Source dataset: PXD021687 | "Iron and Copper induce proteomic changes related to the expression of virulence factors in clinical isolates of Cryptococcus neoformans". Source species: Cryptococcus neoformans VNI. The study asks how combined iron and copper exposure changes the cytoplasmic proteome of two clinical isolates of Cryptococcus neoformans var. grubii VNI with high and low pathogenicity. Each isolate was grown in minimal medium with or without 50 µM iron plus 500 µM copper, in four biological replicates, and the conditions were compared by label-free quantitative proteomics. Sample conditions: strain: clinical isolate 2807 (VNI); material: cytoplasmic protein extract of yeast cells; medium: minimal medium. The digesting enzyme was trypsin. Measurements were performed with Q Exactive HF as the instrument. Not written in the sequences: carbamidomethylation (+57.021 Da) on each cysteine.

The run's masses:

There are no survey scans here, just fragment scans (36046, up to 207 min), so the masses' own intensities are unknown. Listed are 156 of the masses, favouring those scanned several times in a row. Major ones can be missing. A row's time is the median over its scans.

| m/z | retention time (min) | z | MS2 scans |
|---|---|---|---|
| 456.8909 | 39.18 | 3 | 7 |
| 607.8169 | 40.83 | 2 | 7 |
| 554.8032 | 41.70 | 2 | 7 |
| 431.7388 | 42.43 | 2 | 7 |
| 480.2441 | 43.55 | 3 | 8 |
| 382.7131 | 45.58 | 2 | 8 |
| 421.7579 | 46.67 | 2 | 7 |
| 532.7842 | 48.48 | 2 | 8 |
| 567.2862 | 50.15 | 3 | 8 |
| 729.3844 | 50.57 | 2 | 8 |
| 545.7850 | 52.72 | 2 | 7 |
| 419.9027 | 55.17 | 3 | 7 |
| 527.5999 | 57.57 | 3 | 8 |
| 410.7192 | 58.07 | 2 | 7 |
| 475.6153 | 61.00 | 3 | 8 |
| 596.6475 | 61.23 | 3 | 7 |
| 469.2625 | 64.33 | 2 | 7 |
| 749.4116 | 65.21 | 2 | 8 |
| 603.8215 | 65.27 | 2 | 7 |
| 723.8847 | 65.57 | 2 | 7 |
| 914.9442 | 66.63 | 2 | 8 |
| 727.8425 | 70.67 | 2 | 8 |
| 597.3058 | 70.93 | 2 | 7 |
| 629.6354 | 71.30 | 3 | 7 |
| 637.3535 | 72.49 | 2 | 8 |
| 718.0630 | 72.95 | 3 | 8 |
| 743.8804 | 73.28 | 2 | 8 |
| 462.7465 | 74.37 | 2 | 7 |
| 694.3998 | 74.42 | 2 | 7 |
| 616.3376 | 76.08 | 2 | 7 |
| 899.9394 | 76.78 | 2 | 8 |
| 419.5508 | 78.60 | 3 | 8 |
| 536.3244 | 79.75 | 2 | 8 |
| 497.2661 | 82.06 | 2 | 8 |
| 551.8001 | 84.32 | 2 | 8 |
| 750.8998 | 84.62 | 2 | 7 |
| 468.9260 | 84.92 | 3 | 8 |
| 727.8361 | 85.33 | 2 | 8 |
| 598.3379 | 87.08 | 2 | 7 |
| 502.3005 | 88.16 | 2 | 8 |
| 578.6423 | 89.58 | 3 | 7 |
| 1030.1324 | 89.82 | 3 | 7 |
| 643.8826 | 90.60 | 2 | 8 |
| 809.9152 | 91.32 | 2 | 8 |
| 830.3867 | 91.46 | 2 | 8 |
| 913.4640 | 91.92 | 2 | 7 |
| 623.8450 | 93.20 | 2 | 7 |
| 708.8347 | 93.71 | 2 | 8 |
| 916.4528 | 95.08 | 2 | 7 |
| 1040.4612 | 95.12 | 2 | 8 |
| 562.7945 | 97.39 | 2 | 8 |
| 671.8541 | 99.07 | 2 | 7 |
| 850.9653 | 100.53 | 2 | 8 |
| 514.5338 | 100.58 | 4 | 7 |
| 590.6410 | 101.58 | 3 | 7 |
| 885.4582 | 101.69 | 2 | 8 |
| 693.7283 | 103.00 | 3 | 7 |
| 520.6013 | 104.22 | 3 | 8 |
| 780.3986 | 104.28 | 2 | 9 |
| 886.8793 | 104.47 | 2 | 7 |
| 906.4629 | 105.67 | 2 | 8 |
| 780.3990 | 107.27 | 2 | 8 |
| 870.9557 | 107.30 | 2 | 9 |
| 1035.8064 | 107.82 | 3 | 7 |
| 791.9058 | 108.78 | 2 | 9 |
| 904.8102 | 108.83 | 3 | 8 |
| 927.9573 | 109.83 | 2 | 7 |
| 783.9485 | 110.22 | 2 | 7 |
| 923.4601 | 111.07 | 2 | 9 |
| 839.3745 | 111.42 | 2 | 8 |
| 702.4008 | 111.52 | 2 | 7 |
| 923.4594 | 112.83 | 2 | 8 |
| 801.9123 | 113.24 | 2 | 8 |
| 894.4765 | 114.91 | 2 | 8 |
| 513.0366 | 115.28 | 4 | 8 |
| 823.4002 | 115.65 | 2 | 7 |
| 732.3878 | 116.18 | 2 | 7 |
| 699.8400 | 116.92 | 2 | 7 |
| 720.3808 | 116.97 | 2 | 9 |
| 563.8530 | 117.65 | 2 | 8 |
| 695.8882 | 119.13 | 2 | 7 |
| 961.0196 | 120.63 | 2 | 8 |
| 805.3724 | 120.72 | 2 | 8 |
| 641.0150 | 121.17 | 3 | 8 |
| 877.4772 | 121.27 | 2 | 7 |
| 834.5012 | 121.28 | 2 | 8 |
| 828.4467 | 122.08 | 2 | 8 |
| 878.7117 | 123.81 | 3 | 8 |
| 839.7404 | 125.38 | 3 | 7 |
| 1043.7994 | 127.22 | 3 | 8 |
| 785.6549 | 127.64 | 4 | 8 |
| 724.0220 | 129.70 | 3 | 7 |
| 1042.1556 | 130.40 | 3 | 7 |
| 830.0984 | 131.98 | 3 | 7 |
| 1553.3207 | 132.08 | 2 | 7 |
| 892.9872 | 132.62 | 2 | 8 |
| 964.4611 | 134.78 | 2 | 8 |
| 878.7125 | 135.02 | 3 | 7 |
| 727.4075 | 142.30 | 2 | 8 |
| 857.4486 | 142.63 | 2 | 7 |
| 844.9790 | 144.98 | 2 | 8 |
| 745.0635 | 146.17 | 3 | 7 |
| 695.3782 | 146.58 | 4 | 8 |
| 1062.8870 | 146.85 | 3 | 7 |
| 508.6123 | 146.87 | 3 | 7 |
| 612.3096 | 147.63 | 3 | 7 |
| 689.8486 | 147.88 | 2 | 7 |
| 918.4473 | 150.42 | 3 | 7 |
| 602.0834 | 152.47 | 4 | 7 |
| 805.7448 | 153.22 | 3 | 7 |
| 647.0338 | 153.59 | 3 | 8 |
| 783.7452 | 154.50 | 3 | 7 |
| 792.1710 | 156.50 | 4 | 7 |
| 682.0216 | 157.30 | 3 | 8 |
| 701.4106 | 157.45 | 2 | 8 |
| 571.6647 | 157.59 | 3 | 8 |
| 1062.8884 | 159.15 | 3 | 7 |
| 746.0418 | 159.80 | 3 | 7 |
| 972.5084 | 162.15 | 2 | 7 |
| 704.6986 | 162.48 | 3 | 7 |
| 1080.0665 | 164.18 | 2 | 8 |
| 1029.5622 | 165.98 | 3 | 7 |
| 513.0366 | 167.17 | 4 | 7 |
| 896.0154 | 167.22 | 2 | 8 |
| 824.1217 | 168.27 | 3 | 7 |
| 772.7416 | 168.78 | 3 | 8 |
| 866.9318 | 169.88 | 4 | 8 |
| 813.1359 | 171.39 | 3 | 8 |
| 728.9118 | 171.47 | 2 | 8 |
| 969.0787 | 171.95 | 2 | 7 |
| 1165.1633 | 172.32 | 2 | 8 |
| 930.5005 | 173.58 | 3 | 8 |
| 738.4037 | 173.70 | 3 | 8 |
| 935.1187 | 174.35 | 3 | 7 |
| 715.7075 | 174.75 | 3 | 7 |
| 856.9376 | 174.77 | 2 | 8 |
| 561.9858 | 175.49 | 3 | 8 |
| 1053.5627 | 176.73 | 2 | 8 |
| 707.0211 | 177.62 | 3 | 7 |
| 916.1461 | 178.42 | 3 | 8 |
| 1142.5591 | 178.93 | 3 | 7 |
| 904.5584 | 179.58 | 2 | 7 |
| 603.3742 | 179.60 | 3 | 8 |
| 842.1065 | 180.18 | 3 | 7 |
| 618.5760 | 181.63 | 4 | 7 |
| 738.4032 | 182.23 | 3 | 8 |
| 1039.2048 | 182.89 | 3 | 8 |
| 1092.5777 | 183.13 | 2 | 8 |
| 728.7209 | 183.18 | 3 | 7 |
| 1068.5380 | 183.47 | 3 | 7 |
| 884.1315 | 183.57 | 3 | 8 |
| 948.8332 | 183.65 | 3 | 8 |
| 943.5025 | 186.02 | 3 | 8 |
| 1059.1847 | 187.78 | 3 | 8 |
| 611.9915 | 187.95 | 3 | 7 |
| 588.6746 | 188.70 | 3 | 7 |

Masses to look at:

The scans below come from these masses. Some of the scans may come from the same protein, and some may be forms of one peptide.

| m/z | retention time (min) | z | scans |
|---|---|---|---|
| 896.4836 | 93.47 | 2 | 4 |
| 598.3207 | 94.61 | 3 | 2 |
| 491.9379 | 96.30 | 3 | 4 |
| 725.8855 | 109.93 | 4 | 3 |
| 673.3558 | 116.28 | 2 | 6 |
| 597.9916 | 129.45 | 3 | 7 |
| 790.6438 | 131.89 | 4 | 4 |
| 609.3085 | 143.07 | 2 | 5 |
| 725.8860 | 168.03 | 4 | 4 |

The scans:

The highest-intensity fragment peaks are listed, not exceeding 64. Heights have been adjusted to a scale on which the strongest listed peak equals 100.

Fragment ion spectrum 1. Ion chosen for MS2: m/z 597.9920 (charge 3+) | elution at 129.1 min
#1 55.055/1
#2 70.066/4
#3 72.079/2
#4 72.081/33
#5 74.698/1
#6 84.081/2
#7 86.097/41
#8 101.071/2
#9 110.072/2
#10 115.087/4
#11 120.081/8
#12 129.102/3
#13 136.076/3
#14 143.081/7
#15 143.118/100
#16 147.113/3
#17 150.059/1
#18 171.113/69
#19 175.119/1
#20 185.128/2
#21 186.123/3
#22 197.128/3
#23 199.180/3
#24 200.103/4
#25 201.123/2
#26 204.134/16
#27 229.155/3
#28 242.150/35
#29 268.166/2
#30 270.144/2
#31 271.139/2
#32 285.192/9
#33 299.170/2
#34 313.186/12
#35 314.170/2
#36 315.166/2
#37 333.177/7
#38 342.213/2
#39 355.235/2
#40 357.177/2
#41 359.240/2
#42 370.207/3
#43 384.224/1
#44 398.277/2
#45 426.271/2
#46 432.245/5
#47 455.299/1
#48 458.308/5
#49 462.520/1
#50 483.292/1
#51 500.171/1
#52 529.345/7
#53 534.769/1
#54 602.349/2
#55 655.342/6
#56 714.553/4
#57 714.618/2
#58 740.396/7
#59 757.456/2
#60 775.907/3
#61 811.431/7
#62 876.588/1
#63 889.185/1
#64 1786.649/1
ID: AVAAGILQDVHDAVVEGK
Match confidence: 0.99
Alternatives: none
Protein: S-methyl-5'-thioadenosine phosphorylase (CNAG_00165, J9VDD8)
Peak annotations: immonium V 72.081, immonium K-NH3 84.081, immonium L/I 86.097, immonium Q 101.071, immonium H 110.072, int(AA-CO) 115.087, y1-H2O+ 129.102, int(AA) 143.081, a2+ 143.118, y1+ 147.113, b2+ 171.113, y2-H2O+ 186.123, int(AAG) 200.103, y2+ 204.134, b3+ 242.150, a4+ 285.192, int(VAAG) 299.170, b4+ 313.186, y3-H2O+ 315.166, y3+ 333.177, a5+ 342.213, int(ILQ) 355.235, int(LQD) 357.177, b5+ 370.207, y4+ 432.245, a6+ 455.299, b6+ 483.292, y10++ 534.769, y6+ 602.349, y12++ 655.342, y14++ 740.396, y15++ 775.907, y16++ 811.431

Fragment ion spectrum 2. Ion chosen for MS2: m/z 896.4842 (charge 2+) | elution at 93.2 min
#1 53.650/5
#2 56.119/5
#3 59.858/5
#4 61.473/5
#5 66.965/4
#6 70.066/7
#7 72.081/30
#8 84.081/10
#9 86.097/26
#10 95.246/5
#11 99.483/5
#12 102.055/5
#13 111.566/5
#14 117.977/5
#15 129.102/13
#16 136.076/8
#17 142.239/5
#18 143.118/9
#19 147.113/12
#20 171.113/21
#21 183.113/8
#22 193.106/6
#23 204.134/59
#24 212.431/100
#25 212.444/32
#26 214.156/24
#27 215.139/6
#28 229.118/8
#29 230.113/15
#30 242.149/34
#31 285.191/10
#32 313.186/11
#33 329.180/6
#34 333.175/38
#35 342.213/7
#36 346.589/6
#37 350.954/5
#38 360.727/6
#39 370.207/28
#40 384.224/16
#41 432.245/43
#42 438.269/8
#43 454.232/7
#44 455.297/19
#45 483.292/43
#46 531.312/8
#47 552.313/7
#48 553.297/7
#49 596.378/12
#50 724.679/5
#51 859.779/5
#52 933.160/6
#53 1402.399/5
Same neutral mass as scan 1, in a different charge state, but 36 min earlier. Recurring here: scan 1's b3+, b4+, b5+, b6+, y1+, y2+, y3+ and y4+.
ID: AVAAGILQDVHDAVVEGK
Match confidence: 0.99
Alternatives: none
Protein: S-methyl-5'-thioadenosine phosphorylase (CNAG_00165, J9VDD8)
Peak annotations: immonium V 72.081, immonium K-NH3 84.081, immonium L/I 86.097, immonium E 102.055, y1-H2O+ 129.102, a2+ 143.118, y1+ 147.113, b2+ 171.113, y2+ 204.134, a3+ 214.156, int(VE) 229.118, b3+ 242.149, a4+ 285.191, b4+ 313.186, y3+ 333.175, a5+ 342.213, b5+ 370.207, y4+ 432.245, a6+ 455.297, b6+ 483.292, y5+ 531.312, b7+ 596.378

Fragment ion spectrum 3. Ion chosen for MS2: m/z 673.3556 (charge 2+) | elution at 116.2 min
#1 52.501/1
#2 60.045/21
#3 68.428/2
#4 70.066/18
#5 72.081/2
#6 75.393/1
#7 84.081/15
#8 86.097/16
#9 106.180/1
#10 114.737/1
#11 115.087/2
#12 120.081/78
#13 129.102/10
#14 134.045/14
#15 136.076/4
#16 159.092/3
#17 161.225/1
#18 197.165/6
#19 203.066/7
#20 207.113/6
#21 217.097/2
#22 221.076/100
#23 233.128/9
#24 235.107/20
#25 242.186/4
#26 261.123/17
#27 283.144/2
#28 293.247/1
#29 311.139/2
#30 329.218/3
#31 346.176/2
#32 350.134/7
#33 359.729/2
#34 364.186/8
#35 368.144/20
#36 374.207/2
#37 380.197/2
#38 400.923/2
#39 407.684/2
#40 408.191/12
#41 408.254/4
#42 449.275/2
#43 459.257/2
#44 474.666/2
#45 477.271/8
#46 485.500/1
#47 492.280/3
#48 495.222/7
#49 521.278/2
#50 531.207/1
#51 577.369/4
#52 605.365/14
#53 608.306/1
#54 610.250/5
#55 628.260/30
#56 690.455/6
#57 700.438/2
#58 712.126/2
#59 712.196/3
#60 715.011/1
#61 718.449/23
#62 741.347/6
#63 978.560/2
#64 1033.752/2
ID: KLSYILPYFSD
Match confidence: 0.99
Alternatives: none
Protein: S-methyl-5'-thioadenosine phosphorylase (CNAG_00165, J9VDD8)
Peak annotations: immonium S 60.045, immonium P 70.066, immonium K-NH3 84.081, immonium L/I 86.097, immonium F 120.081, y1+ 134.045, immonium Y 136.076, y2-H2O+ 203.066, int(FS-CO) 207.113, int(FS-H2O) 217.097, y2+ 221.076, int(PY-CO) 233.128, int(FS) 235.107, b2+ 242.186, int(PY) 261.123, int(YF-CO) 283.144, int(YF) 311.139, b3+ 329.218, int(LSY-H2O) 346.176, y3-H2O+ 350.134, b6++ 359.729, int(LSY) 364.186, y3+ 368.144, int(LPY) 374.207, int(PYF) 408.191, b7++ 408.254, int(LSYI) 477.271, b4+ 492.280, int(PYFS) 495.222, int(LPYF) 521.278, y4+ 531.207, a5+ 577.369, b5+ 605.365, y5-H2O+ 610.250, y5+ 628.260, a6+ 690.455, b6-H2O+ 700.438, b6+ 718.449, y6+ 741.347, b8+ 978.560

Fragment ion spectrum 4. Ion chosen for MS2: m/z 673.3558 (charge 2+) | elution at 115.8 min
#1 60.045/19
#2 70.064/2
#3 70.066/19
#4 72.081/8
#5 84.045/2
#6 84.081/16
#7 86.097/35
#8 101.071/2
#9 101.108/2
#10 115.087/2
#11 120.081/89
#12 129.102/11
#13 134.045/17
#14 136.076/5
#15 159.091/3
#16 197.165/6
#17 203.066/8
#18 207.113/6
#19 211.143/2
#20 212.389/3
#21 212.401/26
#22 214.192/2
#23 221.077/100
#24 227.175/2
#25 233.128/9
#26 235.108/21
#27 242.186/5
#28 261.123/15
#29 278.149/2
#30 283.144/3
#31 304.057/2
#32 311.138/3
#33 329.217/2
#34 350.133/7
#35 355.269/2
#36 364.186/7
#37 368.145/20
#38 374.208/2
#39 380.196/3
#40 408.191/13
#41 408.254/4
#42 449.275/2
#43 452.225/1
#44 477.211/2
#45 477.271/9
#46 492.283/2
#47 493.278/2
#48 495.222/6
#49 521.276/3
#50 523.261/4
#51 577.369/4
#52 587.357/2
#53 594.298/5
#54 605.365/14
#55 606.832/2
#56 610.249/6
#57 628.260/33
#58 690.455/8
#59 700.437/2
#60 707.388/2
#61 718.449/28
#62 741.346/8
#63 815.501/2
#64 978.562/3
The same precursor as scan 3 and at about the same time. The peaks in common include scan 3's b6+, b7++, b8+, y1+, y2+, y3+, y5+ and y6+.
ID: KLSYILPYFSD
Match confidence: 0.99
Alternatives: none
Protein: S-methyl-5'-thioadenosine phosphorylase (CNAG_00165, J9VDD8)
Peak annotations: immonium S 60.045, immonium P 70.066, immonium K-NH3 84.081, immonium L/I 86.097, a1+ 101.108, immonium F 120.081, y1+ 134.045, immonium Y 136.076, y2-H2O+ 203.066, int(FS-CO) 207.113, int(LP) 211.143, a2+ 214.192, y2+ 221.077, int(IL) 227.175, int(PY-CO) 233.128, int(FS) 235.108, b2+ 242.186, int(PY) 261.123, int(YF-CO) 283.144, int(YF) 311.138, b3+ 329.217, y3-H2O+ 350.133, int(LSY) 364.186, y3+ 368.145, int(LPY) 374.208, int(PYF) 408.191, b7++ 408.254, int(LSYI) 477.271, b4+ 492.283, int(PYFS) 495.222, int(LPYF) 521.276, a5+ 577.369, b5-H2O+ 587.357, b5+ 605.365, b10++ 606.832, y5-H2O+ 610.249, y5+ 628.260, a6+ 690.455, b6-H2O+ 700.437, b6+ 718.449, y6+ 741.346, b7+ 815.501, b8+ 978.562

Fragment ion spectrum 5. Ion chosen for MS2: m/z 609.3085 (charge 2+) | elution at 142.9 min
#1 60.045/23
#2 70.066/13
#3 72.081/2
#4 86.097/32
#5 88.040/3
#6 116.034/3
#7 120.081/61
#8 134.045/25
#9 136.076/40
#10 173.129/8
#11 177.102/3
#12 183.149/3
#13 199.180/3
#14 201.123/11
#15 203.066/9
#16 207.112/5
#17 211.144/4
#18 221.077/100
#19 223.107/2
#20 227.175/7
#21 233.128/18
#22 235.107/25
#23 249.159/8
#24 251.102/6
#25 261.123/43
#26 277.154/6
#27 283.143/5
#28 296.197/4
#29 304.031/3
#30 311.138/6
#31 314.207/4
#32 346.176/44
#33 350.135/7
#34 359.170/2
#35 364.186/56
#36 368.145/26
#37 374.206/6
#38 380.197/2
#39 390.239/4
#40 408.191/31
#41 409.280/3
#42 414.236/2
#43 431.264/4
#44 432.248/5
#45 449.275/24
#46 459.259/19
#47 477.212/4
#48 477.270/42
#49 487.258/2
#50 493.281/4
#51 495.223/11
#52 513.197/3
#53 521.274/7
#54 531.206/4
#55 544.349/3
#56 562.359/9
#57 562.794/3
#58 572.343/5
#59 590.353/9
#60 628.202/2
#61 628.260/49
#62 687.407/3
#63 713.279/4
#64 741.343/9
Relative to scan 3, this peptide measures about 128.09 Da lighter. The peaks in common include scan 3's y1+, y2+, y3+, y4+, y5+ and y6+. Shifted by that mass: that scan's b3+ to 201.123 (b2+ here), b4+ to 364.186 (b3+ here), b5+ to 477.270 (b4+ here), b6+ to 590.353 (b5+ here).
ID: LSYILPYFSD
Match confidence: 0.99
Alternatives: none
Protein: S-methyl-5'-thioadenosine phosphorylase (CNAG_00165, J9VDD8)
Peak annotations: immonium S 60.045, immonium P 70.066, immonium L/I 86.097, immonium D 88.040, y1-H2O+ 116.034, immonium F 120.081, y1+ 134.045, immonium Y 136.076, a2+ 173.129, int(LP-CO) 183.149, int(IL-CO) 199.180, b2+ 201.123, y2-H2O+ 203.066, int(FS-CO) 207.112, int(LP) 211.144, y2+ 221.077, int(SY-CO) 223.107, int(IL) 227.175, int(PY-CO) 233.128, int(FS) 235.107, int(YI-CO) 249.159, int(SY) 251.102, int(PY) 261.123, int(YI) 277.154, int(YF-CO) 283.143, int(YF) 311.138, b3-H2O+ 346.176, y3-H2O+ 350.135, b3+ 364.186, y3+ 368.145, int(LPY) 374.206, int(YIL) 390.239, int(PYF) 408.191, a4+ 449.275, b4-H2O+ 459.259, b4+ 477.270, int(PYFS) 495.223, y4-H2O+ 513.197, int(LPYF) 521.274, y4+ 531.206, a5+ 562.359, b5-H2O+ 572.343, b5+ 590.353, y5+ 628.260, b6+ 687.407, y6+ 741.343

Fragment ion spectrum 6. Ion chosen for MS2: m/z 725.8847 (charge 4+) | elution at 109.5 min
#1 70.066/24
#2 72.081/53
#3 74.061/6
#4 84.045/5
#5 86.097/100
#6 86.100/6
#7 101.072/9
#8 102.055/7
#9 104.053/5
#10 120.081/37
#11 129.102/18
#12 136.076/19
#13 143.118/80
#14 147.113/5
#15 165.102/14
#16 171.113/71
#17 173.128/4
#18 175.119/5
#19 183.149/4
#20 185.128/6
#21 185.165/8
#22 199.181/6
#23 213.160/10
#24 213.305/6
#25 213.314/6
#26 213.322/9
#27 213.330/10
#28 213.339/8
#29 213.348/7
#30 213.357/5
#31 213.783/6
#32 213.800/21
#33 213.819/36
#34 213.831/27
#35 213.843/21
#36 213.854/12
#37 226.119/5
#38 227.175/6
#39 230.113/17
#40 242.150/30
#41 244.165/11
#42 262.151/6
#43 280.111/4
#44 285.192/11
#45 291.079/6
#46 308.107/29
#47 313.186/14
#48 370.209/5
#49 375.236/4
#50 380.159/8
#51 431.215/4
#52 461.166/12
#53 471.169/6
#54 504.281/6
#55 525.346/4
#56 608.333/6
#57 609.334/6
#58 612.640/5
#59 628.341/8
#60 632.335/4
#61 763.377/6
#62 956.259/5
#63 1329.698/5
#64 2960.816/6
Relative to scan 1, the neutral mass is about 1108.56 Da heavier. The peaks in common include that scan's b2+, b3+, b4+, b5+ and y1+.
ID: AVAAGILQDVHDAVVEGKTFTDIKGSMK
Match confidence: 0.60
Alternatives: none
Protein: S-methyl-5'-thioadenosine phosphorylase (CNAG_00165, J9VDD8), if the peptide is right
Peak annotations: immonium V 72.081, y1++ 74.061, immonium E-H2O 84.045, immonium L/I 86.097, immonium Q 101.072, immonium E 102.055, immonium M 104.053, immonium F 120.081, y1-H2O+ 129.102, a2+ 143.118, y1+ 147.113, b2+ 171.113, int(IL-CO) 199.181, int(IL) 227.175, b3+ 242.150, a4+ 285.192, b4+ 313.186, b5+ 370.209, y11++ 628.341

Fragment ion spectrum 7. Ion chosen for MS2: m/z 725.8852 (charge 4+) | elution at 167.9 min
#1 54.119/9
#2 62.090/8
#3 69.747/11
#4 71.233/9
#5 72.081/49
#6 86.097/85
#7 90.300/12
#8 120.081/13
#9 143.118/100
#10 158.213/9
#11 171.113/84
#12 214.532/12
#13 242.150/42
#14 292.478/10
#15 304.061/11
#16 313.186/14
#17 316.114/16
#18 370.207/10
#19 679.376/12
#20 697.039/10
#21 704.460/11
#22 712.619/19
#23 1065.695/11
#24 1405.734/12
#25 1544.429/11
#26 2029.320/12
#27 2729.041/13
Relative to scan 1, the neutral mass is about 1108.56 Da heavier. The peaks in common include that scan's b2+, b3+, b4+ and b5+.
ID: AVAAGILQDVHDAVVEGKTFTDIKGSMK
Match confidence: 0.60
Alternatives: none
Protein: S-methyl-5'-thioadenosine phosphorylase (CNAG_00165, J9VDD8), if the peptide is right
Peak annotations: immonium V 72.081, immonium L/I 86.097, immonium F 120.081, a2+ 143.118, b2+ 171.113, b3+ 242.150, b4+ 313.186, b5+ 370.207

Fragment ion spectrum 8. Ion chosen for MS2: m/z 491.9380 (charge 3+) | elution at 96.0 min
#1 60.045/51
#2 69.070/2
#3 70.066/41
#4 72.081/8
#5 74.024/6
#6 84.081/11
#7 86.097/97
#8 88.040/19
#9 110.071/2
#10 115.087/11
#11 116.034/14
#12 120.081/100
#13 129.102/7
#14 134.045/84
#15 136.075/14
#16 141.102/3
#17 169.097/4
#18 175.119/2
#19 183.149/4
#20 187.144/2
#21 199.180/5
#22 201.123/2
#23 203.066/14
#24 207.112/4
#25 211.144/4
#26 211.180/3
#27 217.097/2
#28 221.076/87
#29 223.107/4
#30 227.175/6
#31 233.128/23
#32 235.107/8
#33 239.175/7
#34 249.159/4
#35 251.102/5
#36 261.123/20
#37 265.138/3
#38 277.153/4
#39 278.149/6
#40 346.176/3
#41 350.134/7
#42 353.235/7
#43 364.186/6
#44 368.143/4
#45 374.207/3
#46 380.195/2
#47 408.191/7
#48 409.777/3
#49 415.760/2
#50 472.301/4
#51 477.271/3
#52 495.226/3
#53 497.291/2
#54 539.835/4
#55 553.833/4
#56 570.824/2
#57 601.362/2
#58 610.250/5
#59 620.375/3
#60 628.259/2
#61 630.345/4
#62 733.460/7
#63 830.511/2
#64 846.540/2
Relative to scan 4, this peptide measures about 128.10 Da heavier. Shared peaks include scan 4's y1+, y2+, y3+ and y5+. Moved by the same mass, divided by the ion's charge: scan 4's b4+ to 620.375 (b5+ here), b5+ to 733.460 (b6+ here), b6+ to 846.540 (b7+ here), b7++ to 472.301 (b8++ here).
ID: KKLSYILPYFSD
Match confidence: 0.99
Alternatives: none
Protein: S-methyl-5'-thioadenosine phosphorylase (CNAG_00165, J9VDD8)
Peak annotations: immonium S 60.045, immonium P 70.066, immonium K-NH3 84.081, immonium L/I 86.097, immonium D 88.040, y1-H2O+ 116.034, immonium F 120.081, b2++ 129.102, y1+ 134.045, immonium Y 136.075, int(LP-CO) 183.149, int(IL-CO) 199.180, int(LS) 201.123, y2-H2O+ 203.066, int(FS-CO) 207.112, int(LP) 211.144, int(FS-H2O) 217.097, y2+ 221.076, int(SY-CO) 223.107, int(IL) 227.175, int(PY-CO) 233.128, int(FS) 235.107, int(YI-CO) 249.159, int(SY) 251.102, int(PY) 261.123, int(YI) 277.153, int(LSY-H2O) 346.176, y3-H2O+ 350.134, int(LSY) 364.186, y3+ 368.143, int(LPY) 374.207, int(PYF) 408.191, b8++ 472.301, int(LSYI) 477.271, int(PYFS) 495.226, b9++ 553.833, y5-H2O+ 610.250, b5+ 620.375, y5+ 628.259, b6+ 733.460, b7+ 846.540

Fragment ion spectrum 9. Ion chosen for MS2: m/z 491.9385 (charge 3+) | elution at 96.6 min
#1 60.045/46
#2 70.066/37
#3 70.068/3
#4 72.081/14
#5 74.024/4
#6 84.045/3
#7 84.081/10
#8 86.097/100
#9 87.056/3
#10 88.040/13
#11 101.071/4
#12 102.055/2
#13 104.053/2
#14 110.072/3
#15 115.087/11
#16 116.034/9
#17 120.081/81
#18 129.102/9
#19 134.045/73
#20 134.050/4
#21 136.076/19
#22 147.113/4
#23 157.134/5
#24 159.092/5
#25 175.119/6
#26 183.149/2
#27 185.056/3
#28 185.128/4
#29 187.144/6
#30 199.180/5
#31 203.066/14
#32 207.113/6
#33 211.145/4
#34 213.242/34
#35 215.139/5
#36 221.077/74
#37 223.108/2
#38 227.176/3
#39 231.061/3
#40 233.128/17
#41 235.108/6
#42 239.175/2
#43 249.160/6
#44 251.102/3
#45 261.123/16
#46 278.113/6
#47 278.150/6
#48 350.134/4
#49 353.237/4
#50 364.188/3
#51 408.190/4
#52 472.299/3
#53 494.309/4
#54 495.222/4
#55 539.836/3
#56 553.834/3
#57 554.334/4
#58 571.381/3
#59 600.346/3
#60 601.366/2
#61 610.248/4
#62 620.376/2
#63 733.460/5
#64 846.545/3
Same precursor as scan 8. The peaks in common include scan 8's b2++, b5+, b6+, b7+, b8++, b9++, y1+ and y2+.
ID: KKLSYILPYFSD
Match confidence: 0.99
Alternatives: none
Protein: S-methyl-5'-thioadenosine phosphorylase (CNAG_00165, J9VDD8)
Peak annotations: immonium S 60.045, immonium P 70.066, immonium K-NH3 84.081, immonium L/I 86.097, immonium D 88.040, y1-H2O+ 116.034, immonium F 120.081, b2++ 129.102, y1+ 134.045, immonium Y 136.076, int(LP-CO) 183.149, int(IL-CO) 199.180, y2-H2O+ 203.066, int(FS-CO) 207.113, int(LP) 211.145, y2+ 221.077, int(SY-CO) 223.108, int(IL) 227.176, int(PY-CO) 233.128, int(FS) 235.108, int(SY) 251.102, int(PY) 261.123, y3-H2O+ 350.134, int(LSY) 364.188, int(PYF) 408.190, b8++ 472.299, int(PYFS) 495.222, b9++ 553.834, b9++ M+1 554.334, y5-H2O+ 610.248, b5+ 620.376, b6+ 733.460, b7+ 846.545

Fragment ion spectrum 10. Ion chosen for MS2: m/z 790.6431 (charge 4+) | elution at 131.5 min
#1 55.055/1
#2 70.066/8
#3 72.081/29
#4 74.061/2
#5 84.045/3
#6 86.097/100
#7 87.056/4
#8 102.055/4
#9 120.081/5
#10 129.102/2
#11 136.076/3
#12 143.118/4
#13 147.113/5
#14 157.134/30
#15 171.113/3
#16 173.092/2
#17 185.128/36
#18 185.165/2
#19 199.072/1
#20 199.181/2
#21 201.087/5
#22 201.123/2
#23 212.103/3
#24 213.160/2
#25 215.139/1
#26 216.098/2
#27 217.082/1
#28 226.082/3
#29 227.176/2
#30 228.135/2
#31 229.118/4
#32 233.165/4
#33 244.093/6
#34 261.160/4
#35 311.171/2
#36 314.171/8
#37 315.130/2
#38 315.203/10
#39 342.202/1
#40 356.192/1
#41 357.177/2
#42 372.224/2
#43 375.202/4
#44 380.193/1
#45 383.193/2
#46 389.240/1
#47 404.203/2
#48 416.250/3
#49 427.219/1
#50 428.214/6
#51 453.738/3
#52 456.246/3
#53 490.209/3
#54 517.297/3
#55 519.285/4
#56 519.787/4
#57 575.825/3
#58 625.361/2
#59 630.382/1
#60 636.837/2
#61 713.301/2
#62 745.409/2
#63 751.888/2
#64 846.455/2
ID: none found

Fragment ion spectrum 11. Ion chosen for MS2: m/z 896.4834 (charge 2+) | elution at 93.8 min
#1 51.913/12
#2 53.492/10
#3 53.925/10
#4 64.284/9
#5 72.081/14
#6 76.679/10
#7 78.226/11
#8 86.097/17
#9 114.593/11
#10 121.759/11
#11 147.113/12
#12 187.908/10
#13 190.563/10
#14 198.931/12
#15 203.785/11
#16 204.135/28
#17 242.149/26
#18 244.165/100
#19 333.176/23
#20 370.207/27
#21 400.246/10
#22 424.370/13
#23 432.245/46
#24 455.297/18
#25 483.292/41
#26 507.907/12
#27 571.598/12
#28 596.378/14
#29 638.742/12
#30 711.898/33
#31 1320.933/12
The same precursor as scan 2. The peaks in common include scan 2's b3+, b5+, b6+, b7+, y1+, y2+, y3+ and y4+.
ID: AVAAGILQDVHDAVVEGK
Match confidence: 0.90
Alternatives: none
Protein: S-methyl-5'-thioadenosine phosphorylase (CNAG_00165, J9VDD8)
Peak annotations: immonium V 72.081, immonium L/I 86.097, y1+ 147.113, y2+ 204.135, b3+ 242.149, y3+ 333.176, b5+ 370.207, y4+ 432.245, a6+ 455.297, b6+ 483.292, b7+ 596.378

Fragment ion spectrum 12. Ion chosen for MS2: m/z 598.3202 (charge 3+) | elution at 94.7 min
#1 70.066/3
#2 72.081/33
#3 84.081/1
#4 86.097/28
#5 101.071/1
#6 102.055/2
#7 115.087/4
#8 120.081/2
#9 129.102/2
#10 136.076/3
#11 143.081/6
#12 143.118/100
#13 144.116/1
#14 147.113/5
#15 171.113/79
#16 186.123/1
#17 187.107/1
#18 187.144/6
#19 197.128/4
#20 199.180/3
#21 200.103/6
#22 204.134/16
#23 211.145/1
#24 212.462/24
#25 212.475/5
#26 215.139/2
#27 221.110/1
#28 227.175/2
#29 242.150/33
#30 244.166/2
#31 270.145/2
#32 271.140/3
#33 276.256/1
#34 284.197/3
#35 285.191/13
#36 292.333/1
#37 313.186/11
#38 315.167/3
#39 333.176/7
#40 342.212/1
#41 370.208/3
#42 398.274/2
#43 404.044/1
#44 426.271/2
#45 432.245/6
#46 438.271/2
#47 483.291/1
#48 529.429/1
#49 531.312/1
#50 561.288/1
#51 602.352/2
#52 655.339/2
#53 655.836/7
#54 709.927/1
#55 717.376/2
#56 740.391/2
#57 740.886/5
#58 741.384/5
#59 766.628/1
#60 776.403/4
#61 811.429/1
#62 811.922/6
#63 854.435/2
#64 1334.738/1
Compared with scan 1, this peptide measures about 0.98 Da heavier. The peaks in common include that scan's b4+, b5+, b6+, y1+, y2+, y3+, y4+ and y6+. Shifted by that mass, divided by the ion's charge: scan 1's y12++ to 655.836, y14++ to 740.886, y15++ to 776.403, y16++ to 811.922.
ID: AVAAGILQ[Deamidated]DVHDAVVEGK
Match confidence: 0.95
Alternatives: none
Protein: S-methyl-5'-thioadenosine phosphorylase (CNAG_00165, J9VDD8)
Peak annotations: immonium V 72.081, immonium K-NH3 84.081, immonium L/I 86.097, immonium E 102.055, int(AA-CO) 115.087, y1-H2O+ 129.102, int(AA) 143.081, a2+ 143.118, y1+ 147.113, b2+ 171.113, y2-H2O+ 186.123, y2-NH3+ 187.107, int(IL-CO) 199.180, int(AAG) 200.103, y2+ 204.134, int(IL) 227.175, b3+ 242.150, int(GIL) 284.197, a4+ 285.191, b4+ 313.186, y3-H2O+ 315.167, y3+ 333.176, a5+ 342.212, b5+ 370.208, y4+ 432.245, b6+ 483.291, y5+ 531.312, y6+ 602.352, y12++ 655.836, y7+ 717.376, y14++ 740.886, y14++ M+1 741.384, y15++ 776.403, y16++ 811.922, y8+ 854.435

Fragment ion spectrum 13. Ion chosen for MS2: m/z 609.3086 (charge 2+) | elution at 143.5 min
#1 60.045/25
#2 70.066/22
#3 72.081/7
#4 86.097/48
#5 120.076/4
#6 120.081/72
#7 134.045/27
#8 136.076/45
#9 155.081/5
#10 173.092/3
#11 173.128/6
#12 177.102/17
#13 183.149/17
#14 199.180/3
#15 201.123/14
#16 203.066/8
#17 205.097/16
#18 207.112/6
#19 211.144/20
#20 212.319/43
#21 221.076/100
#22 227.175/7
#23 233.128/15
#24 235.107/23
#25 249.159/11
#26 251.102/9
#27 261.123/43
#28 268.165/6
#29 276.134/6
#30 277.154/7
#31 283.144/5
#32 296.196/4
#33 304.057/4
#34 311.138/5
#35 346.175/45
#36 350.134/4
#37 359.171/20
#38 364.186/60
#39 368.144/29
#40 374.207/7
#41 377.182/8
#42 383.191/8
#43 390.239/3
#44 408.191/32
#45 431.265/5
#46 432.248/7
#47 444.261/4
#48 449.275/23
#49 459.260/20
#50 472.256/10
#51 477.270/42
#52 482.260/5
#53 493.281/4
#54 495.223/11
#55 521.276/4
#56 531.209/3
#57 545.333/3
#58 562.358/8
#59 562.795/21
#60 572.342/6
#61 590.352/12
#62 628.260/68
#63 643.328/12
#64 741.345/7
Same precursor as scan 5. The peaks in common include that scan's b4+, b5+, y1+, y2+, y3+, y4+, y5+ and y6+.
ID: LSYILPYFSD
Match confidence: 0.99
Alternatives: none
Protein: S-methyl-5'-thioadenosine phosphorylase (CNAG_00165, J9VDD8)
Peak annotations: immonium S 60.045, immonium P 70.066, immonium L/I 86.097, immonium F 120.081, y1+ 134.045, immonium Y 136.076, a2+ 173.128, int(LP-CO) 183.149, int(IL-CO) 199.180, b2+ 201.123, y2-H2O+ 203.066, int(FS-CO) 207.112, int(LP) 211.144, y2+ 221.076, int(IL) 227.175, int(PY-CO) 233.128, int(FS) 235.107, int(YI-CO) 249.159, int(SY) 251.102, int(PY) 261.123, int(YI) 277.154, int(YF-CO) 283.144, int(YF) 311.138, b3-H2O+ 346.175, y3-H2O+ 350.134, b3+ 364.186, y3+ 368.144, int(LPY) 374.207, int(YIL) 390.239, int(PYF) 408.191, a4+ 449.275, b4-H2O+ 459.260, b4+ 477.270, int(PYFS) 495.223, int(LPYF) 521.276, y4+ 531.209, a5+ 562.358, b5-H2O+ 572.342, b5+ 590.352, y5+ 628.260, y6+ 741.345

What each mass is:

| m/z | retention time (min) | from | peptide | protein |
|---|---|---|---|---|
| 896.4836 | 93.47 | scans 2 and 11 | AVAAGILQDVHDAVVEGK | S-methyl-5'-thioadenosine phosphorylase (J9VDD8) |
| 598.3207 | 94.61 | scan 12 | AVAAGILQ[Deamidated]DVHDAVVEGK | S-methyl-5'-thioadenosine phosphorylase (J9VDD8) |
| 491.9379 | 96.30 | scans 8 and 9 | KKLSYILPYFSD | S-methyl-5'-thioadenosine phosphorylase (J9VDD8) |
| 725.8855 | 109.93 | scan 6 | AVAAGILQDVHDAVVEGKTFTDIKGSMK (uncertain) | S-methyl-5'-thioadenosine phosphorylase (J9VDD8), if the peptide is right |
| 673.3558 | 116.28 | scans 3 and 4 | KLSYILPYFSD | S-methyl-5'-thioadenosine phosphorylase (J9VDD8) |
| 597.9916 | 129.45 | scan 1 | AVAAGILQDVHDAVVEGK | S-methyl-5'-thioadenosine phosphorylase (J9VDD8) |
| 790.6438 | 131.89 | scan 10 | unassigned | - |
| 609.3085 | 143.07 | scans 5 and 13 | LSYILPYFSD | S-methyl-5'-thioadenosine phosphorylase (J9VDD8) |
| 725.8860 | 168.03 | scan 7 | AVAAGILQDVHDAVVEGKTFTDIKGSMK (uncertain) | S-methyl-5'-thioadenosine phosphorylase (J9VDD8), if the peptide is right |

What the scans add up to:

- Scans 1, 2, 3, 4, 5, 8, 9, 11, 12 and 13: 4 peptides of S-methyl-5'-thioadenosine phosphorylase (CNAG_00165, J9VDD8). These scans cover residues 277-294 and 320-331 of its 331 residues. Scans 6 and 7 may belong here too.